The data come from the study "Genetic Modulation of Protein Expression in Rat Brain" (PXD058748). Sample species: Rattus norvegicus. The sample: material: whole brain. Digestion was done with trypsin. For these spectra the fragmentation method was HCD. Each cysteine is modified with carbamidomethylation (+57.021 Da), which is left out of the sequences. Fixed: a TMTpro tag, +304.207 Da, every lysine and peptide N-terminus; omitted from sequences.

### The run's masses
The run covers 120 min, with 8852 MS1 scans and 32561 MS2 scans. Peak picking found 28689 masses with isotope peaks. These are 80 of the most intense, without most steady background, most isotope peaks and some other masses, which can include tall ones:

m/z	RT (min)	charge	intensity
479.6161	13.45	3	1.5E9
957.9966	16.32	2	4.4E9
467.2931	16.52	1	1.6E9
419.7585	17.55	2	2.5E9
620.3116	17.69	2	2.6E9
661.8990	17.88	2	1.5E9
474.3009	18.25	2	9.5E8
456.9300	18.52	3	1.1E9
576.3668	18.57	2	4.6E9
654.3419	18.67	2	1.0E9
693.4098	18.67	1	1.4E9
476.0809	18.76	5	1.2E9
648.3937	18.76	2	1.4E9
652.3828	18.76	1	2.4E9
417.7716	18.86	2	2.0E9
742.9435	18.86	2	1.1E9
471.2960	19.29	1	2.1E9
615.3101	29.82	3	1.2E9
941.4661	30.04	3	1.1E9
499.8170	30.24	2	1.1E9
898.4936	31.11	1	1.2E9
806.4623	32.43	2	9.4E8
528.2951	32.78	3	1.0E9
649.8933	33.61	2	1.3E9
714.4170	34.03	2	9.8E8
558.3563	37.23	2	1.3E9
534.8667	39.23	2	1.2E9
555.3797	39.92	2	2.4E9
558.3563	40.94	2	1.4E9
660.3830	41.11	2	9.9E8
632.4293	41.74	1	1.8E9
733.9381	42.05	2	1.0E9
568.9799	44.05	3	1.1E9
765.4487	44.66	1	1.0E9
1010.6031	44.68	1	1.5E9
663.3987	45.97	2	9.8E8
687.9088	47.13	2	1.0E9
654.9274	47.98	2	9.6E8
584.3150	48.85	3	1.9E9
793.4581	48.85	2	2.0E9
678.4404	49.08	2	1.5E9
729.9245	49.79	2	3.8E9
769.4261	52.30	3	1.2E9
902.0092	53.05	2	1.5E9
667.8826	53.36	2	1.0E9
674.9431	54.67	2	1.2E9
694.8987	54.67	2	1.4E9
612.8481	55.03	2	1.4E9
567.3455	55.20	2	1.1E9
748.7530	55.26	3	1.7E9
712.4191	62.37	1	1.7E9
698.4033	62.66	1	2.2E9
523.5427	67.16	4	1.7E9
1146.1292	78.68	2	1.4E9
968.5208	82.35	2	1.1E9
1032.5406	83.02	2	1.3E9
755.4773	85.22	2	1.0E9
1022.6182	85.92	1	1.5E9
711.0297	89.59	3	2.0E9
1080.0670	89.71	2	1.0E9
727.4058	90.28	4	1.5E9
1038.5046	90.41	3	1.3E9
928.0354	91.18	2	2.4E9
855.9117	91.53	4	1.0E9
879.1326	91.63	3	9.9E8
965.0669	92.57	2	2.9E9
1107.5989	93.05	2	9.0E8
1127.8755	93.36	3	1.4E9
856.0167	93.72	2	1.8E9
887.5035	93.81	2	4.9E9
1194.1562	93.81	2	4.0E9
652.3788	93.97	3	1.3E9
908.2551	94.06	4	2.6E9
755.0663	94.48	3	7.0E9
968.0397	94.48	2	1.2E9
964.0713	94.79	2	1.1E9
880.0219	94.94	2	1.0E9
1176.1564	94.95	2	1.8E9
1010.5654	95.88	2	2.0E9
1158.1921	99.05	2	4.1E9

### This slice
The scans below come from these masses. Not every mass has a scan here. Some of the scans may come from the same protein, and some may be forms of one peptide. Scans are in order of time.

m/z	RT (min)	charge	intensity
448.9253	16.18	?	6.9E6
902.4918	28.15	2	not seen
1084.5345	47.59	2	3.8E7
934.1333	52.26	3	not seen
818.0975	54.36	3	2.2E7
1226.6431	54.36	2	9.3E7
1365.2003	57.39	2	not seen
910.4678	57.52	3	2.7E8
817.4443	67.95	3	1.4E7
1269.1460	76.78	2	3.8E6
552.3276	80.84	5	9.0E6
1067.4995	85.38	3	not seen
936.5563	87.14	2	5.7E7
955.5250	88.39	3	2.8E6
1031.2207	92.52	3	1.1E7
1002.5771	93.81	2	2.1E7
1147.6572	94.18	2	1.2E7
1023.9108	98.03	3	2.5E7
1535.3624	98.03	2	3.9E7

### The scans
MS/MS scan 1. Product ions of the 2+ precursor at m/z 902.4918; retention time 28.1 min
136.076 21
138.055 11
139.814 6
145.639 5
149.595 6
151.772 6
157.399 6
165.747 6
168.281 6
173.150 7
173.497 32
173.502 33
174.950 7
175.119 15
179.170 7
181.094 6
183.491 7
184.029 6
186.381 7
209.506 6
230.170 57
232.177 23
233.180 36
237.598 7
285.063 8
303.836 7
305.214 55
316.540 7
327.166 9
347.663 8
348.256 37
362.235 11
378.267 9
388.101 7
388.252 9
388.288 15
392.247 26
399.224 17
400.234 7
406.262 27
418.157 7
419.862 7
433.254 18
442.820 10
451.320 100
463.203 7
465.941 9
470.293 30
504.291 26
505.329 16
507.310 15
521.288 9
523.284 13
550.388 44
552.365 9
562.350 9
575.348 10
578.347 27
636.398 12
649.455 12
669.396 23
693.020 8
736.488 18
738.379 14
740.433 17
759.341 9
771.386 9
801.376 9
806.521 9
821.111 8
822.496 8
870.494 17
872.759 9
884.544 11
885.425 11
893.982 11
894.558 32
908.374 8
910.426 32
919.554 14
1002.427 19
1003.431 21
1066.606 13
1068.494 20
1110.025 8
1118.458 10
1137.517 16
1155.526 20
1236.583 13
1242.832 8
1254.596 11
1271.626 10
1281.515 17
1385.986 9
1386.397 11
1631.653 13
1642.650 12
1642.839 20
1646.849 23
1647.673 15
Proposed peptide: TTACGDSASVVK
Estimated confidence: 0.99
Annotated peaks: 305.214 [intact tag]; 378.267 [a1]; 406.262 [b1]; 451.320 [y1]; 507.310 [b2]; 550.388 [y2]; 578.347 [b3]; 649.455 [y3]; 736.488 [y4]; 738.379 [b4]; 893.982 [p-NH3++]; 894.558 [y6]; 910.426 [b6]; 1066.606 [y8]; 1068.494 [b8]; 1137.517 [b9-H2O]; 1155.526 [b9]; 1236.583 [b10-H2O]; 1254.596 [b10]

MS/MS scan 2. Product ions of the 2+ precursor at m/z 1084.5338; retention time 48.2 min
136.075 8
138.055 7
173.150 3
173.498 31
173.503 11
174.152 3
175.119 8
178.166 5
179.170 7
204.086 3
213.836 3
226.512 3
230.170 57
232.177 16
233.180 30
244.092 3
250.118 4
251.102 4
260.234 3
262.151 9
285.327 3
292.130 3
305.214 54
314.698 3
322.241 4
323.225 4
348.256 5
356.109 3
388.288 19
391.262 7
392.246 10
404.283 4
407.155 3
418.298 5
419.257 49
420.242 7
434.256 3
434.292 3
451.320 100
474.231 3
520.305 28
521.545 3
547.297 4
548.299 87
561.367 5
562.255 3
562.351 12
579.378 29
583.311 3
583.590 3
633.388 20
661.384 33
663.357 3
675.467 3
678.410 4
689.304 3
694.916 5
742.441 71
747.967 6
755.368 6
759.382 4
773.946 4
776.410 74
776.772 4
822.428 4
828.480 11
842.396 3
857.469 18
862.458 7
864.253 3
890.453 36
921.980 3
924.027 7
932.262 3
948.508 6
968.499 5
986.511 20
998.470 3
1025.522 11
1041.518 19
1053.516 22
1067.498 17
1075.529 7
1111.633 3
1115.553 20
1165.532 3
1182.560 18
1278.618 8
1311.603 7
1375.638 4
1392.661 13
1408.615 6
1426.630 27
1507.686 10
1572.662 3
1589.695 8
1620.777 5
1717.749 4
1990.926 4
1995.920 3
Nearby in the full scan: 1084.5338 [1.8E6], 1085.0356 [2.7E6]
Proposed peptide: NEIDNYEEDYQK
Estimated confidence: 0.99
Annotated peaks: 136.075 [imm. Y]; 292.130 [int YQ]; 305.214 [intact tag]; 391.262 [a1]; 407.155 [int NYE]; 419.257 [b1]; 434.292 [y1-NH3]; 451.320 [y1]; 520.305 [a2]; 548.299 [b2]; 561.367 [y2-H2O]; 562.351 [y2-NH3]; 579.378 [y2]; 633.388 [a3]; 661.384 [b3]; 742.441 [y3]; 759.382 [b4-NH3]; 776.410 [b4]; 857.469 [y4]; 862.458 [a5]; 890.453 [b5]; 968.499 [y5-H2O]; 986.511 [y5]; 1025.522 [a6]; 1053.516 [b6]; 1075.529 [p-H2O++]; 1115.553 [y6]; 1165.532 [b7-NH3]; 1182.560 [b7]; 1278.618 [y7]; 1311.603 [b8]; 1375.638 [y8-NH3]; 1392.661 [y8]; 1408.615 [b9-H2O]; 1426.630 [b9]; 1507.686 [y9]; 1572.662 [b10-NH3]; 1589.695 [b10]; 1620.777 [y10]; 1717.749 [b11]

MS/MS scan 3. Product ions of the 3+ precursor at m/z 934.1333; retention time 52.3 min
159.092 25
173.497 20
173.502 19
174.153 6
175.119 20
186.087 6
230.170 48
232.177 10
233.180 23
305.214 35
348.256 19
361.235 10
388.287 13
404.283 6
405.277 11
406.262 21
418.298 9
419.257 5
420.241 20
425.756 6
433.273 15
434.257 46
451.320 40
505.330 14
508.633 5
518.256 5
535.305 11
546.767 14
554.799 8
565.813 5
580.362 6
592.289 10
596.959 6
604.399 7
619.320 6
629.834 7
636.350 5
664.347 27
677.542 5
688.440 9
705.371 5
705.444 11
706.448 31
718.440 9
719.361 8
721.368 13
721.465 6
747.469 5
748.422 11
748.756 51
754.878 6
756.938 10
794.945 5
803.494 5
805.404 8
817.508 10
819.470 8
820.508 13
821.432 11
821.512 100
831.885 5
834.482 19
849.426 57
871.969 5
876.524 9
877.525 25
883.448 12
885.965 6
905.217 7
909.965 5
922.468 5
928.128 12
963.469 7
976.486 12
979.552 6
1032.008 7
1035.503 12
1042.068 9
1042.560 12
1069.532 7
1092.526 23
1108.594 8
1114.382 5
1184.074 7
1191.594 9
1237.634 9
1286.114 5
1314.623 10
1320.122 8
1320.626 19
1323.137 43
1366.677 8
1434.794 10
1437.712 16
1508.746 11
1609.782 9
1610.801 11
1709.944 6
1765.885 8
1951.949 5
Proposed peptide: ETEGQWGVTAAEEEEENKR
Estimated confidence: 0.99
Annotated peaks: 159.092 [imm. W]; 175.119 [y1]; 305.214 [intact tag]; 361.235 [y3++]; 406.262 [a1]; 425.756 [y4++]; 434.257 [b1]; 535.305 [b2]; 554.799 [y6++]; 619.320 [y7++]; 636.350 [a3]; 664.347 [b3]; 719.361 [y9++]; 721.368 [b4]; 721.465 [y3]; 754.878 [y10++]; 805.404 [y11++]; 821.432 [a5]; 849.426 [b5]; 883.448 [y13++]; 928.128 [p-H2O+++]; 976.486 [y14++]; 979.552 [y5]; 1032.008 [y15-NH3++]; 1035.503 [b6]; 1092.526 [b7]; 1108.594 [y6]; 1184.074 [y18++]; 1191.594 [b8]; 1237.634 [y7]; 1366.677 [y8]; 1437.712 [y9]; 1508.746 [y10]; 1765.885 [y13]; 1951.949 [y14]

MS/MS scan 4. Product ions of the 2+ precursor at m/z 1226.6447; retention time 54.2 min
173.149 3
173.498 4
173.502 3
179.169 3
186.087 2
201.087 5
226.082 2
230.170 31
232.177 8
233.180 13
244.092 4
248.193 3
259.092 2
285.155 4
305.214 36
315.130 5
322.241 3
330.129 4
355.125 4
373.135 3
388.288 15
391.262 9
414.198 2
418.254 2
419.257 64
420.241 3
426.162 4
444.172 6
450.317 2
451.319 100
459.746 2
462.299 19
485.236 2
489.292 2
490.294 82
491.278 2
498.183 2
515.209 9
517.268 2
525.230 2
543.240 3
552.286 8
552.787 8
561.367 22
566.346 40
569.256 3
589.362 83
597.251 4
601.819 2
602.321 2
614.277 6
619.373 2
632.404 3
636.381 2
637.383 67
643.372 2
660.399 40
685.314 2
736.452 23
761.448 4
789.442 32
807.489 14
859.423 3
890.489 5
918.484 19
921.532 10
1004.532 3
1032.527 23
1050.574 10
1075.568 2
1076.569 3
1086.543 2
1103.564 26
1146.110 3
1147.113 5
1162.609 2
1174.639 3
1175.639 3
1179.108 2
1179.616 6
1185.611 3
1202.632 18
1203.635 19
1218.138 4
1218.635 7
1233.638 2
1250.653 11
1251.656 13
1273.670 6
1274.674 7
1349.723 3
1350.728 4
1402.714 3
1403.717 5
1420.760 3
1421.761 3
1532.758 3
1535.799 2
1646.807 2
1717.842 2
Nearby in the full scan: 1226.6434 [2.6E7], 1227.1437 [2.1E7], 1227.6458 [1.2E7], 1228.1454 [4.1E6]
Proposed peptide: NAVAEENAVAEENAVADK
Estimated confidence: 0.99
Annotated peaks: 186.087 [int NA]; 201.087 [int AE]; 226.082 [int EN-H2O]; 244.092 [int EN]; 259.092 [int EE]; 285.155 [int NAV]; 305.214 [intact tag]; 315.130 [int ENA]; 330.129 [int AEE]; 355.125 [int EEN-H2O]; 373.135 [int EEN]; 391.262 [a1]; 414.198 [int ENAV]; 419.257 [b1]; 444.172 [int AEEN]; 451.319 [y1]; 462.299 [a2]; 490.294 [b2]; 561.367 [a3]; 566.346 [y2]; 589.362 [b3]; 619.373 [y3-H2O]; 632.404 [a4]; 637.383 [y3]; 643.372 [b4-NH3]; 660.399 [b4]; 736.452 [y4]; 761.448 [a5]; 789.442 [b5]; 807.489 [y5]; 890.489 [a6]; 918.484 [b6]; 921.532 [y6]; 1004.532 [a7]; 1032.527 [b7]; 1050.574 [y7]; 1075.568 [a8]; 1076.569 [a8 iso1]; 1086.543 [b8-NH3]; 1103.564 [b8]; 1174.639 [a9]; 1175.639 [a9 iso1]; 1179.616 [y8]; 1185.611 [b9-NH3]; 1202.632 [b9]; 1203.635 [b9 iso1]; 1218.138 [p-NH3++]; 1218.635 [p-NH3++ iso1]; 1233.638 [y9-NH3]; 1250.653 [y9]; 1251.656 [y9 iso1]; 1273.670 [b10]; 1274.674 [b10 iso1]; 1349.723 [y10]; 1350.728 [y10 iso1]; 1402.714 [b11]; 1403.717 [b11 iso1]; 1420.760 [y11]; 1421.761 [y11 iso1]; 1646.807 [y13-NH3]

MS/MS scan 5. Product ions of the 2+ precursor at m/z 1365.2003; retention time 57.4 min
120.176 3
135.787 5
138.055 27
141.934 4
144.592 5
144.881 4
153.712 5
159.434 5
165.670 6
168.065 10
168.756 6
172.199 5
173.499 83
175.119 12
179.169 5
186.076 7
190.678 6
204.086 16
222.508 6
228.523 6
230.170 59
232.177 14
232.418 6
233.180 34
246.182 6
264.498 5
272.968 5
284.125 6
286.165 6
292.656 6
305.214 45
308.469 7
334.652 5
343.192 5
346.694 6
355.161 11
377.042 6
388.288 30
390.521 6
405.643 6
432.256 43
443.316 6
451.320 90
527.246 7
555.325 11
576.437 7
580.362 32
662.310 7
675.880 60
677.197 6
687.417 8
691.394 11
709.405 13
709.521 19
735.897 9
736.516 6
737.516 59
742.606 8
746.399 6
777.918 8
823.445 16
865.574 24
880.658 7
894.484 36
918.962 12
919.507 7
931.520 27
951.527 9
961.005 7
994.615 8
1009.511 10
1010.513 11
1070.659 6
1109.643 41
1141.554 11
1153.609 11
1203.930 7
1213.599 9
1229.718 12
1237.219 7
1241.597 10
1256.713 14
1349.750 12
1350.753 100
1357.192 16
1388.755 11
Proposed peptide: KQEDFMTTMDANEEK
Estimated confidence: 0.99
Annotated peaks: 305.214 [intact tag]; 451.320 [y1]; 580.362 [y2]; 691.394 [y3-H2O]; 709.405 [y3]; 709.521 [a1]; 735.897 [b7-H2O++]; 737.516 [b1]; 823.445 [y4]; 865.574 [b2]; 894.484 [y5]; 994.615 [b3]; 1009.511 [y6]; 1010.513 [y6 iso1]; 1109.643 [b4]; 1241.597 [y8]; 1256.713 [b5]

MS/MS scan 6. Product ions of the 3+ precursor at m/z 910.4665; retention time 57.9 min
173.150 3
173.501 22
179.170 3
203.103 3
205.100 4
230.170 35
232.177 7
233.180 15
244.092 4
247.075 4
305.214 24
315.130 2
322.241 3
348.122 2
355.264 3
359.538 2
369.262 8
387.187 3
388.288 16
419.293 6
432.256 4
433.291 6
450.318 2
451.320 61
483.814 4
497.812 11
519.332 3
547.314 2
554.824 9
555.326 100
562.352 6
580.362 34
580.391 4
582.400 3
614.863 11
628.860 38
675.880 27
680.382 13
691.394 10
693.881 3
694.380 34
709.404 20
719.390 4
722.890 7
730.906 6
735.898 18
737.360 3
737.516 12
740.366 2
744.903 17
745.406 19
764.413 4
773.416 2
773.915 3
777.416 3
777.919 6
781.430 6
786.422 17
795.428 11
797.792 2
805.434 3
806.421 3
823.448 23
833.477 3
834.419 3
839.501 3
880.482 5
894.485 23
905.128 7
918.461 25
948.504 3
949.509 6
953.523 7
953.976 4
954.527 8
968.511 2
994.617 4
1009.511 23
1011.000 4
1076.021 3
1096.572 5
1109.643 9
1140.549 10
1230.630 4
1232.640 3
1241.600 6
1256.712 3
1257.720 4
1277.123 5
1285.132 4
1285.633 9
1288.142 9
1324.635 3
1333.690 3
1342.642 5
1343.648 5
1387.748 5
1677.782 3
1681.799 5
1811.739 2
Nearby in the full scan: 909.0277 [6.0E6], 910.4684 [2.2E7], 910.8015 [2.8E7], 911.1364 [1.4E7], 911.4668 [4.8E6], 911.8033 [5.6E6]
Same neutral mass as scan 5, at another charge. Shared peaks include that scan's b5, y1, y2, y3, y4, y5, y6 and y8.
Proposed peptide: KQEDFMTTMDANEEK
Estimated confidence: 0.99
Annotated peaks: 203.103 [int TT]; 244.092 [int NE]; 247.075 [int MD]; 305.214 [intact tag]; 315.130 [int ANE]; 348.122 [int TMD]; 369.262 [b1++]; 433.291 [b2++]; 451.320 [y1]; 497.812 [b3++]; 555.326 [b4++]; 562.352 [y2-H2O]; 580.362 [y2]; 628.860 [b5++]; 691.394 [y3-H2O]; 694.380 [b6++]; 709.404 [y3]; 735.898 [b7-H2O++]; 737.516 [b1]; 744.903 [b7++]; 745.406 [b7++ iso1]; 786.422 [b8-H2O++]; 795.428 [b8++]; 805.434 [y4-H2O]; 806.421 [y4-NH3]; 823.448 [y4]; 894.485 [y5]; 918.461 [b10++]; 953.976 [b11++]; 994.617 [b3]; 1009.511 [y6]; 1011.000 [b12++]; 1109.643 [b4]; 1140.549 [y7]; 1241.600 [y8]; 1256.712 [b5]; 1257.720 [b5 iso1]; 1324.635 [y9-H2O]; 1342.642 [y9]; 1343.648 [y9 iso1]; 1387.748 [b6]

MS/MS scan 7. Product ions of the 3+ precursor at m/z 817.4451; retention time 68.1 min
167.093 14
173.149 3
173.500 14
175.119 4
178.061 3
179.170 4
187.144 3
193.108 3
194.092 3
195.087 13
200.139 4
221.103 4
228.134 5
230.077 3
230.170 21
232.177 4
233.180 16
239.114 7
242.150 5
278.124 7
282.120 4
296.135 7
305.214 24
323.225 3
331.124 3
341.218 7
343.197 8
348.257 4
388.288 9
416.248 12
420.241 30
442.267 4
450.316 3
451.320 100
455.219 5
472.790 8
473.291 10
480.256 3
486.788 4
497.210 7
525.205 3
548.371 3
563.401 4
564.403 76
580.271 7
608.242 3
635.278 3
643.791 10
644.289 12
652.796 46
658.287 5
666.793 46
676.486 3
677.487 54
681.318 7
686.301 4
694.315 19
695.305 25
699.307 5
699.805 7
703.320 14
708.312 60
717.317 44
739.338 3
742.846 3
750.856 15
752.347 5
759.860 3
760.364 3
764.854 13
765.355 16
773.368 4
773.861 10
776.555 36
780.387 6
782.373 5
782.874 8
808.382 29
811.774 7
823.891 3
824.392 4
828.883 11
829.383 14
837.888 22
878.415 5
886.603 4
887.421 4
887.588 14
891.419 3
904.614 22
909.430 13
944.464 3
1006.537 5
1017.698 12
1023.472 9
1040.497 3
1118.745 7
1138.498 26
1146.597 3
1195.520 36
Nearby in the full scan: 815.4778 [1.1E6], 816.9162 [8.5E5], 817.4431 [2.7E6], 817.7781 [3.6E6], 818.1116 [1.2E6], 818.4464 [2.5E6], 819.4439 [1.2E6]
Proposed peptide: DCEVTNDGHTIQVILK
Estimated confidence: 0.99
Annotated peaks: 167.093 [int GH-CO]; 195.087 [int GH]; 200.139 [int QV-CO]; 221.103 [int HT-H2O]; 228.134 [int QV]; 230.077 [int ND]; 239.114 [int HT]; 242.150 [int IQ]; 278.124 [int GHT-H2O]; 296.135 [int GHT]; 305.214 [intact tag]; 331.124 [int TND]; 341.218 [int IQV]; 343.197 [int TIQ]; 420.241 [b1]; 442.267 [int TIQV]; 451.320 [y1]; 480.256 [int HTIQ]; 564.403 [y2]; 580.271 [b2]; 666.793 [b9++]; 677.487 [y3]; 681.318 [a3]; 708.312 [b10-H2O++]; 717.317 [b10++]; 764.854 [b11-H2O++]; 765.355 [b11-H2O++ iso1]; 773.861 [b11++]; 776.555 [y4]; 780.387 [a4]; 808.382 [b4]; 811.774 [p-NH3+++]; 828.883 [b12-H2O++]; 829.383 [b12-H2O++ iso1]; 837.888 [b12++]; 878.415 [b13-H2O++]; 887.421 [b13++]; 887.588 [y5-NH3]; 891.419 [b5-H2O]; 904.614 [y5]; 909.430 [b5]; 1017.698 [y6]; 1023.472 [b6]; 1118.745 [y7]; 1138.498 [b7]; 1195.520 [b8]

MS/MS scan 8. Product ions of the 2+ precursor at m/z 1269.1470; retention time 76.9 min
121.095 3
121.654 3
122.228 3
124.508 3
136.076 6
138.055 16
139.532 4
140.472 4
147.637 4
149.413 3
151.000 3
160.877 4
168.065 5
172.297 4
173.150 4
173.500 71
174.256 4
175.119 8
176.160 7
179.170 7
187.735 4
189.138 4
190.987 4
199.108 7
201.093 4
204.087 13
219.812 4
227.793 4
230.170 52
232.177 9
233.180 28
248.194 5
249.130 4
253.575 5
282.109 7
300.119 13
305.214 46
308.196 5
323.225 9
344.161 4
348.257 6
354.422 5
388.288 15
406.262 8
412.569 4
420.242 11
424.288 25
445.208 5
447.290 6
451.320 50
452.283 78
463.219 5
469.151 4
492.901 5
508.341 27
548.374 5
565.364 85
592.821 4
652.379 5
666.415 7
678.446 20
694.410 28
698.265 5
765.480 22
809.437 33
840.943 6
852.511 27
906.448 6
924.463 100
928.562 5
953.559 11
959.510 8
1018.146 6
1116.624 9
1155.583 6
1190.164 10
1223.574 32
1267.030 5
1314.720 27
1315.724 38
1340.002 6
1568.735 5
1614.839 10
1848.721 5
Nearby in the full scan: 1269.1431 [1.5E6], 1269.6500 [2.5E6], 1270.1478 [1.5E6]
Proposed peptide: FLEDDPSDPTYTSSLGGK
Estimated confidence: 0.99
Annotated peaks: 136.076 [imm. Y]; 199.108 [int PT]; 282.109 [int DPS-H2O]; 300.119 [int DPS]; 305.214 [intact tag]; 424.288 [a1]; 451.320 [y1]; 452.283 [b1]; 463.219 [int PTYT]; 508.341 [y2]; 565.364 [b2]; 666.415 [a3]; 678.446 [y4]; 694.410 [b3]; 765.480 [y5]; 809.437 [b4]; 852.511 [y6]; 906.448 [b5-H2O]; 924.463 [b5]; 953.559 [y7]; 1116.624 [y8]; 1223.574 [b8]; 1314.720 [y10]; 1315.724 [y10 iso1]

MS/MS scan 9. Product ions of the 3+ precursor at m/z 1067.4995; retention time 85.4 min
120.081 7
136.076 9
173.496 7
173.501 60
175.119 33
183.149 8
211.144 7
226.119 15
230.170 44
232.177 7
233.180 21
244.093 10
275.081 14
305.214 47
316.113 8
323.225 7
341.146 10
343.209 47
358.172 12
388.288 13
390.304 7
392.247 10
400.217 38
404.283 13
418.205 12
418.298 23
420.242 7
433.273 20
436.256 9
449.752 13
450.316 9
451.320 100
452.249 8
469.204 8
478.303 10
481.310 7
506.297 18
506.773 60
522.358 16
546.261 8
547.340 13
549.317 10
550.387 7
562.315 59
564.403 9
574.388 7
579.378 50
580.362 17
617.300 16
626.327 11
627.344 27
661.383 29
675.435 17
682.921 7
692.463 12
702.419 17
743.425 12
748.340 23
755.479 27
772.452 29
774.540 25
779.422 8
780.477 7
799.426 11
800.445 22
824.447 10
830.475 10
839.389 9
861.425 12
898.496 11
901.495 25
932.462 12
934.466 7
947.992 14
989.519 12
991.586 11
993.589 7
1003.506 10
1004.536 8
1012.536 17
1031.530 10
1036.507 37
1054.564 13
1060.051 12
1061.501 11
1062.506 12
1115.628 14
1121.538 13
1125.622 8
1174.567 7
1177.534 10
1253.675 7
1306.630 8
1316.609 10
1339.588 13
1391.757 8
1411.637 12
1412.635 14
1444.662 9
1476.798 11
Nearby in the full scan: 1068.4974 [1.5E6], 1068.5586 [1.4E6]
Proposed peptide: QEPLGSDSEGVNCLAYDEAIMAQQDR
Estimated confidence: 0.99
Annotated peaks: 136.076 [imm. Y]; 175.119 [y1]; 305.214 [intact tag]; 418.205 [y3]; 433.273 [b1]; 546.261 [y4]; 562.315 [b2]; 617.300 [y5]; 748.340 [y6]; 772.452 [b4]; 861.425 [y7]; 898.496 [b6-H2O]; 932.462 [y8]; 1031.530 [b7]; 1061.501 [y9]; 1062.506 [y9 iso1]; 1339.588 [y11]

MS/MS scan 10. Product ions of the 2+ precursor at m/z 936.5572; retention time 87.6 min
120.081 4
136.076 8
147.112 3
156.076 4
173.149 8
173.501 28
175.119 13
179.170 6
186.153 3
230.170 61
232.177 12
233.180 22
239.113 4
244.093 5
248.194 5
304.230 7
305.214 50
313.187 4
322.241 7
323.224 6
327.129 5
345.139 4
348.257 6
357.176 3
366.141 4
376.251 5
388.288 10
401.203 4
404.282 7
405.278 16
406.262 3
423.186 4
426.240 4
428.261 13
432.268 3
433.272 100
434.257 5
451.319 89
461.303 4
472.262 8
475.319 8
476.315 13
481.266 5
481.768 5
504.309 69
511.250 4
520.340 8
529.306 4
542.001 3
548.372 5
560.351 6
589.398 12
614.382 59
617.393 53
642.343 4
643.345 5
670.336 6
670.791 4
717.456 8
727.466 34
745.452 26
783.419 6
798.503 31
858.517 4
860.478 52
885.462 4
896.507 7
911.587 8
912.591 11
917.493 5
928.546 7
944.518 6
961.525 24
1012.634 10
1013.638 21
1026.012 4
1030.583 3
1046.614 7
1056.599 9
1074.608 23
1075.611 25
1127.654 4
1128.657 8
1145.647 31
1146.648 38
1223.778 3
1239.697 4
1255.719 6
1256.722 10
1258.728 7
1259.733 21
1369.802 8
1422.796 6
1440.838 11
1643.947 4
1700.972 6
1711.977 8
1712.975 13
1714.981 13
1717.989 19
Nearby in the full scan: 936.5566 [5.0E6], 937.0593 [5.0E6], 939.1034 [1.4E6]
Proposed peptide: QALQDTLALYK
Estimated confidence: 0.99
Annotated peaks: 136.076 [imm. Y]; 244.093 [int QD]; 305.214 [intact tag]; 313.187 [int ALQ]; 327.129 [int QDT-H2O]; 345.139 [int QDT]; 357.176 [int LQD]; 401.203 [int DTLA]; 405.278 [a1]; 433.272 [b1]; 451.319 [y1]; 476.315 [a2]; 504.309 [b2]; 589.398 [a3]; 614.382 [y2]; 617.393 [b3]; 717.456 [a4]; 727.466 [y3]; 745.452 [b4]; 798.503 [y4]; 860.478 [b5]; 911.587 [y5]; 961.525 [b6]; 1012.634 [y6]; 1046.614 [a7]; 1056.599 [b7-H2O]; 1074.608 [b7]; 1075.611 [b7 iso1]; 1127.654 [y7]; 1145.647 [b8]; 1146.648 [b8 iso1]; 1255.719 [y8]; 1258.728 [b9]

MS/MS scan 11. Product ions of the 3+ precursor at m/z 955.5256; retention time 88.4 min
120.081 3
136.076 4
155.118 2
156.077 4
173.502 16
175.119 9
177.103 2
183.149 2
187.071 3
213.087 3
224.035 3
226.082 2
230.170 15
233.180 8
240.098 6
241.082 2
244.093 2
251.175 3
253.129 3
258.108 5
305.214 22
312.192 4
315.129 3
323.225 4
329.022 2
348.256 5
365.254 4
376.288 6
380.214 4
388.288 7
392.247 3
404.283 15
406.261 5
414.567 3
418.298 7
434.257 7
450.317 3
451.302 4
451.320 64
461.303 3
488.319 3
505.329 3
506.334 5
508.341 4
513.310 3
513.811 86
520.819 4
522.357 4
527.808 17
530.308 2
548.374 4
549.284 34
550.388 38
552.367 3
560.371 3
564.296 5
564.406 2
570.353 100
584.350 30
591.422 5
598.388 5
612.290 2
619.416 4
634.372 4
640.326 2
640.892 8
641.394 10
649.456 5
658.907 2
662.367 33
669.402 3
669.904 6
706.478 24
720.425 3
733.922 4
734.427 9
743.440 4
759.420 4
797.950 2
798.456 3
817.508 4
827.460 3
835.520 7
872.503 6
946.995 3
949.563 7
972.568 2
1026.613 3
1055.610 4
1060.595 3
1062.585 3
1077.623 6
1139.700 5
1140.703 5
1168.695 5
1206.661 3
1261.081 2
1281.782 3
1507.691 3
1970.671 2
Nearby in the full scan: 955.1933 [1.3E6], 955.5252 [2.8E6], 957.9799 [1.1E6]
Proposed peptide: EDIPLM(ox)VIIGEQEQNEGVVK
Estimated confidence: 0.99
Annotated peaks: 305.214 [intact tag]; 315.129 [int GEQ]; 406.261 [a1]; 434.257 [b1]; 451.320 [y1]; 530.308 [y7-H2O++]; 549.284 [b2]; 550.388 [y2]; 634.372 [a3]; 649.456 [y3]; 662.367 [b3]; 706.478 [y4]; 759.420 [b4]; 817.508 [y5-H2O]; 835.520 [y5]; 872.503 [b5]; 949.563 [y6]; 1060.595 [y7-NH3]; 1077.623 [y7]; 1206.661 [y8]

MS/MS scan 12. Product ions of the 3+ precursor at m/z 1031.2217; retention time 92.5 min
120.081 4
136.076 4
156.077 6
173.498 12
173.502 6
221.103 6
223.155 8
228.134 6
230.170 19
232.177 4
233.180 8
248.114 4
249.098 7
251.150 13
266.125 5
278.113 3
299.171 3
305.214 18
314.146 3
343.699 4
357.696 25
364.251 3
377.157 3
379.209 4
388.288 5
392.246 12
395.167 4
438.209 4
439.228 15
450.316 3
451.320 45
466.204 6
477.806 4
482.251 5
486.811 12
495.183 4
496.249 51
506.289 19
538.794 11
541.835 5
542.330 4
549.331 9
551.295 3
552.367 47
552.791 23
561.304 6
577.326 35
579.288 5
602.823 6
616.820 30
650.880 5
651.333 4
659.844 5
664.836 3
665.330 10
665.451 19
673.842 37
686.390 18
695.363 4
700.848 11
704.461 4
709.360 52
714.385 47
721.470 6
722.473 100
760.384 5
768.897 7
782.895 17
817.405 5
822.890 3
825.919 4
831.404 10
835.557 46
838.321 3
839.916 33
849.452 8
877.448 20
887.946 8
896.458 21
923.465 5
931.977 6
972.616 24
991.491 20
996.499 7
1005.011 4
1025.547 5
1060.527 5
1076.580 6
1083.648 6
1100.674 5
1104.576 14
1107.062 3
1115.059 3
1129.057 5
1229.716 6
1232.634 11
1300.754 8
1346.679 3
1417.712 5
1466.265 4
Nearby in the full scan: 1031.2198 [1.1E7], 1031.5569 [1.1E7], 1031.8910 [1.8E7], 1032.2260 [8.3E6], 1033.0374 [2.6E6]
Proposed peptide: SNAHYNLQNAFNLAEQHLGLTK
Estimated confidence: 0.99
Annotated peaks: 120.081 [imm. F]; 136.076 [imm. Y]; 223.155 [int HL-CO]; 228.134 [int NL]; 251.150 [int HL]; 266.125 [int QH]; 278.113 [int YN]; 299.171 [int NLA]; 305.214 [intact tag]; 314.146 [int QNA]; 357.696 [b4++]; 364.251 [a1]; 377.157 [int EQH-H2O]; 379.209 [int QHL]; 392.246 [b1]; 395.167 [int EQH]; 439.228 [b5++]; 451.320 [y1]; 466.204 [int AEQH]; 477.806 [y6-H2O++]; 486.811 [y6++]; 496.249 [b6++]; 506.289 [b2]; 541.835 [y7-H2O++]; 542.330 [y7-NH3++]; 549.331 [a3]; 552.367 [y2]; 552.791 [b7++]; 577.326 [b3]; 616.820 [b8++]; 650.880 [y9++]; 664.836 [b9-H2O++]; 665.330 [b9-NH3++]; 665.451 [y3]; 673.842 [b9++]; 686.390 [a4]; 700.848 [b10-NH3++]; 704.461 [y4-H2O]; 709.360 [b10++]; 714.385 [b4]; 722.473 [y4]; 782.895 [b11++]; 831.404 [b12-NH3++]; 835.557 [y5]; 839.916 [b12++]; 849.452 [a5]; 877.448 [b5]; 887.946 [b13-NH3++]; 896.458 [b13++]; 923.465 [b14-NH3++]; 931.977 [b14++]; 972.616 [y6]; 991.491 [b6]; 996.499 [b15++]; 1025.547 [p-NH3+++]; 1060.527 [b16++]; 1076.580 [a7]; 1083.648 [y7-NH3]; 1100.674 [y7]; 1104.576 [b7]; 1129.057 [b17++]; 1229.716 [y8]; 1232.634 [b8]; 1300.754 [y9]; 1346.679 [b9]; 1417.712 [b10]

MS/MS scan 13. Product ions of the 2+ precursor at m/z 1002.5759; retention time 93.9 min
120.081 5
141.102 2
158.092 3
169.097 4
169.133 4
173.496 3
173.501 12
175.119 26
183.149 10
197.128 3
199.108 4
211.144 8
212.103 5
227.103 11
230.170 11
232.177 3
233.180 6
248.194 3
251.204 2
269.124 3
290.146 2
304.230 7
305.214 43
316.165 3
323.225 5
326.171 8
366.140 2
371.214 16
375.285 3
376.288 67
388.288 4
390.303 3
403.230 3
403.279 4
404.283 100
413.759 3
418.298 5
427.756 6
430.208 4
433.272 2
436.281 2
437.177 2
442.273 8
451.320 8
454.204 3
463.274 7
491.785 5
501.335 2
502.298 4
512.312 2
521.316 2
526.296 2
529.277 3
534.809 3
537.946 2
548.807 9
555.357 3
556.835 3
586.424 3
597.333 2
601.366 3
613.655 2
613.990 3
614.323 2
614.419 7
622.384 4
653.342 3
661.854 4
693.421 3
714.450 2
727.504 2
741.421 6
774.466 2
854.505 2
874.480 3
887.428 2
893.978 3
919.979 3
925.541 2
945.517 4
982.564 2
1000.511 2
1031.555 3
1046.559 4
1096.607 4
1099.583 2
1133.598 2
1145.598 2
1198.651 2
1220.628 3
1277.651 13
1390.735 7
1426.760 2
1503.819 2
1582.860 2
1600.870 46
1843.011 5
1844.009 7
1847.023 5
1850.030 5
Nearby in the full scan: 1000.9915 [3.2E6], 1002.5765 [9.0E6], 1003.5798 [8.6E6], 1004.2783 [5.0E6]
Proposed peptide: VPLLGSSTACIVVLDR
Estimated confidence: 0.99
Annotated peaks: 158.092 [y1-NH3]; 175.119 [y1]; 183.149 [int PL-CO]; 211.144 [int PL]; 290.146 [y2]; 305.214 [intact tag]; 376.288 [a1]; 403.230 [y3]; 404.283 [b1]; 501.335 [b2]; 502.298 [y4]; 586.424 [a3]; 601.366 [y5]; 614.419 [b3]; 714.450 [y6]; 727.504 [b4]; 874.480 [y7]; 945.517 [y8]; 1046.559 [y9]; 1133.598 [y10]; 1220.628 [y11]; 1277.651 [y12]; 1390.735 [y13]; 1503.819 [y14]; 1582.860 [y15-H2O]; 1600.870 [y15]

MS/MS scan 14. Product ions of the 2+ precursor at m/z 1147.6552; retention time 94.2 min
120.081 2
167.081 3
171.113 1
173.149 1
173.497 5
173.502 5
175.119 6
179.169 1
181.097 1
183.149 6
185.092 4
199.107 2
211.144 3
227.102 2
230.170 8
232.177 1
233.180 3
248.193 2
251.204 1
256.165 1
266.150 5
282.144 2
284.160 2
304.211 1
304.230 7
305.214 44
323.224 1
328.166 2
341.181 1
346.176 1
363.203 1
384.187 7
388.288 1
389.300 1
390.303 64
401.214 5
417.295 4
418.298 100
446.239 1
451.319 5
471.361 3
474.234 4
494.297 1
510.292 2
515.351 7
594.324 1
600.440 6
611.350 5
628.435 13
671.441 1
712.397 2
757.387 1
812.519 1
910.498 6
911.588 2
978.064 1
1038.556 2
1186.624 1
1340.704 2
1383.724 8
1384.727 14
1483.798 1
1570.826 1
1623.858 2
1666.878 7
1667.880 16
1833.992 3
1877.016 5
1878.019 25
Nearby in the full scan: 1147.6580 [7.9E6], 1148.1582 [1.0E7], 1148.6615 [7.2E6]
Proposed peptide: IPIPSVPTFQPTTPIPER
Estimated confidence: 0.99
Annotated peaks: 120.081 [imm. F]; 167.081 [int PS-H2O]; 171.113 [int PT-CO]; 175.119 [y1]; 181.097 [int PT-H2O]; 183.149 [int PI-CO]; 185.092 [int PS]; 199.107 [int PT]; 211.144 [int PI]; 227.102 [int PE]; 266.150 [int PSV-H2O]; 284.160 [int PSV]; 305.214 [intact tag]; 328.166 [int PTF-H2O]; 346.176 [int PTF]; 384.187 [y3-NH3]; 390.303 [a1]; 401.214 [y3]; 418.298 [b1]; 474.234 [int PTFQ]; 494.297 [int PIPSV]; 510.292 [int PTTPI]; 515.351 [b2]; 594.324 [y5-NH3]; 600.440 [a3]; 611.350 [y5]; 628.435 [b3]; 712.397 [y6]; 812.519 [b5]; 910.498 [y8]; 911.588 [b6]; 1038.556 [y9]; 1383.724 [y12]; 1384.727 [y12 iso1]; 1666.878 [y15]; 1877.016 [y17]

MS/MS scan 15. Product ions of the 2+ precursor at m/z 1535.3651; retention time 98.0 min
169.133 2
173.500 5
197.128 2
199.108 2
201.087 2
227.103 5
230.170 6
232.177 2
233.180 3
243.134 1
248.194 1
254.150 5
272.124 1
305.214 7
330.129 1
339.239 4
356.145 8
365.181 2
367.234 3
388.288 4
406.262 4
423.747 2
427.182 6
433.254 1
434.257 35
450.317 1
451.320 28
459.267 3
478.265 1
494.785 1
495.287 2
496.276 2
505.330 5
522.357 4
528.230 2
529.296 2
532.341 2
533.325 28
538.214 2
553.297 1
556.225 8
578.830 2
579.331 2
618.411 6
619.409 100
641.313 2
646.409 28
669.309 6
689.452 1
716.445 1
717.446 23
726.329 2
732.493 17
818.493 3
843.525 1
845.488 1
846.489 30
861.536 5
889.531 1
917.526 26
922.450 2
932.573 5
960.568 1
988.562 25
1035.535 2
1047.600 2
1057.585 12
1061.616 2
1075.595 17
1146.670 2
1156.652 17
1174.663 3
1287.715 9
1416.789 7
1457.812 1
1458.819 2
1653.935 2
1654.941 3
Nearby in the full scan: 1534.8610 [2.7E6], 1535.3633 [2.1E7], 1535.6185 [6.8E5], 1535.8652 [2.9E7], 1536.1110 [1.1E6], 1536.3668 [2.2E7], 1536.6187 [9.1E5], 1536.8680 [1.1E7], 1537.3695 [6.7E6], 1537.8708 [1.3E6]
Proposed peptide: EVLAEAASVLEPVGLPEEAELPAK
Estimated confidence: 0.99
Annotated peaks: 169.133 [int PV-CO]; 197.128 [int PV]; 199.108 [int EP-CO]; 201.087 [int AE]; 227.103 [int EP]; 243.134 [int LE]; 254.150 [int PVG]; 272.124 [int AEA]; 305.214 [intact tag]; 330.129 [int EEA]; 356.145 [int PEE]; 367.234 [int PVGL]; 406.262 [a1]; 427.182 [int PEEA]; 434.257 [b1]; 451.320 [y1]; 505.330 [a2]; 522.357 [y2]; 533.325 [b2]; 556.225 [int PEEAE]; 618.411 [a3]; 619.409 [y3]; 646.409 [b3]; 669.309 [int PEEAEL]; 689.452 [a4]; 717.446 [b4]; 732.493 [y4]; 818.493 [a5]; 843.525 [y5-H2O]; 846.489 [b5]; 861.536 [y5]; 889.531 [a6]; 917.526 [b6]; 932.573 [y6]; 960.568 [a7]; 988.562 [b7]; 1047.600 [a8]; 1057.585 [b8-H2O]; 1061.616 [y7]; 1075.595 [b8]; 1146.670 [a9]; 1156.652 [b9-H2O]; 1174.663 [b9]; 1287.715 [y9]; 1416.789 [b11]; 1457.812 [y11]; 1458.819 [y11 iso1]; 1653.935 [y13]; 1654.941 [y13 iso1]

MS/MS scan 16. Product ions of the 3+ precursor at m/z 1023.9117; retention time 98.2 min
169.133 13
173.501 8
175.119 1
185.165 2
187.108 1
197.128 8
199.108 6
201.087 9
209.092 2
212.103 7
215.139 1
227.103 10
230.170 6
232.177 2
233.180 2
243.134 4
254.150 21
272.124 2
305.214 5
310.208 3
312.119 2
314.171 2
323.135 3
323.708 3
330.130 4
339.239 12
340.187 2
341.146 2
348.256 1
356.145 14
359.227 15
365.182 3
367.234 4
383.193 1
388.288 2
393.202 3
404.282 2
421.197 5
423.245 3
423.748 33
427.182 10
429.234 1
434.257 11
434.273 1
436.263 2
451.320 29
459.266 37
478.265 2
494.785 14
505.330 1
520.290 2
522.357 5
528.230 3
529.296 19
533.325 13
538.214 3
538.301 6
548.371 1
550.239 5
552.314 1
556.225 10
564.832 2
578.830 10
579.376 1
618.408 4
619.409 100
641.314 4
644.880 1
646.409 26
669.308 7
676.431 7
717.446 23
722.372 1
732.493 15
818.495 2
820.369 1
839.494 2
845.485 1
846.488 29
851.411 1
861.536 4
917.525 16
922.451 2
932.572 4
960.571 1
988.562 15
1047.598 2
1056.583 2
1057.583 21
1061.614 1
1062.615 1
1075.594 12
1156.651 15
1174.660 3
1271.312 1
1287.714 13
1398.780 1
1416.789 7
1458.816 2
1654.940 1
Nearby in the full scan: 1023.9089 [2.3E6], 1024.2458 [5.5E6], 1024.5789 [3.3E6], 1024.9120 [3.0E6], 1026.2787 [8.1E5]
The same neutral mass as scan 15, at another charge and at about the same time. Recurring here: that scan's y1, y2, y3, y4, y5, y6, y7 and y9.
Proposed peptide: EVLAEAASVLEPVGLPEEAELPAK
Estimated confidence: 0.99
Annotated peaks: 169.133 [int PV-CO]; 187.108 [int SV]; 197.128 [int PV]; 199.108 [int EP-CO]; 201.087 [int AE]; 209.092 [int EP-H2O]; 215.139 [int LE-CO]; 227.103 [int EP]; 243.134 [int LE]; 254.150 [int PVG]; 272.124 [int AEA]; 305.214 [intact tag]; 310.208 [y3++]; 312.119 [int EEA-H2O]; 314.171 [int LAE]; 330.130 [int EEA]; 340.187 [int LEP]; 356.145 [int PEE]; 367.234 [int PVGL]; 383.193 [int EPVG]; 427.182 [int PEEA]; 429.234 [int SVLE]; 434.257 [b1]; 451.320 [y1]; 505.330 [a2]; 522.357 [y2]; 533.325 [b2]; 556.225 [int PEEAE]; 618.408 [a3]; 619.409 [y3]; 646.409 [b3]; 669.308 [int PEEAEL]; 717.446 [b4]; 732.493 [y4]; 818.495 [a5]; 846.488 [b5]; 861.536 [y5]; 917.525 [b6]; 932.572 [y6]; 960.571 [a7]; 988.562 [b7]; 1047.598 [a8]; 1057.583 [b8-H2O]; 1061.614 [y7]; 1062.615 [y7 iso1]; 1075.594 [b8]; 1156.651 [b9-H2O]; 1174.660 [b9]; 1287.714 [y9]; 1398.780 [b11-H2O]; 1416.789 [b11]

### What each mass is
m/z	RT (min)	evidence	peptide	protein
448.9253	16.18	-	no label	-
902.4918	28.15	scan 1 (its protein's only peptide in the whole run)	TTACGDSASVVK	Irag2 (rests on one peptide)
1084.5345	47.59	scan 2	NEIDNYEEDYQK	Sptbn1
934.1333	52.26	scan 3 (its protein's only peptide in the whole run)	ETEGQWGVTAAEEEEENKR	Tubgcp3 (rests on one peptide)
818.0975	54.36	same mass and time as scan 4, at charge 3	NAVAEENAVAEENAVADK	Zwint
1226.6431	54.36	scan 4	NAVAEENAVAEENAVADK	Zwint
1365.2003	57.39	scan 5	KQEDFMTTMDANEEK	Sptbn1
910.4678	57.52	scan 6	KQEDFMTTMDANEEK	Sptbn1
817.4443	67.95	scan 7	DCEVTNDGHTIQVILK	Ca8
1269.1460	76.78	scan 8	FLEDDPSDPTYTSSLGGK	Ephb3
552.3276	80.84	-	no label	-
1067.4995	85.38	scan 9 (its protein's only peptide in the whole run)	QEPLGSDSEGVNCLAYDEAIMAQQDR	Otub1 (rests on one peptide)
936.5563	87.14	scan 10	QALQDTLALYK	Sptbn1
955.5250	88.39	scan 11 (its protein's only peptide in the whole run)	EDIPLM(ox)VIIGEQEQNEGVVK	Hars2 (rests on one peptide)
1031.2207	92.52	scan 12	SNAHYNLQNAFNLAEQHLGLTK	Sptbn1
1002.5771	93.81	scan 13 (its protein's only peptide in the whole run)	VPLLGSSTACIVVLDR	Pptc7 (rests on one peptide)
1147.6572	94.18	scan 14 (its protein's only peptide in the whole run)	IPIPSVPTFQPTTPIPER	Vash1 (rests on one peptide)
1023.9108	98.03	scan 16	EVLAEAASVLEPVGLPEEAELPAK	Zwint
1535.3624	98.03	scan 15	EVLAEAASVLEPVGLPEEAELPAK	Zwint

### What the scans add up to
- Scans 2, 5, 6, 10 and 12: 4 peptides of Spectrin beta chain (Sptbn1, A6JQC5). These scans cover residues 228-249, 843-853, 1109-1120 and 1210-1224 of its 2363 residues.
- Scans 4, 15 and 16: 2 peptides of Outer kinetochore KNL1 complex subunit ZWINT (Zwint, Q8VIL3). These scans cover residues 13-30 and 35-58 of its 266 residues.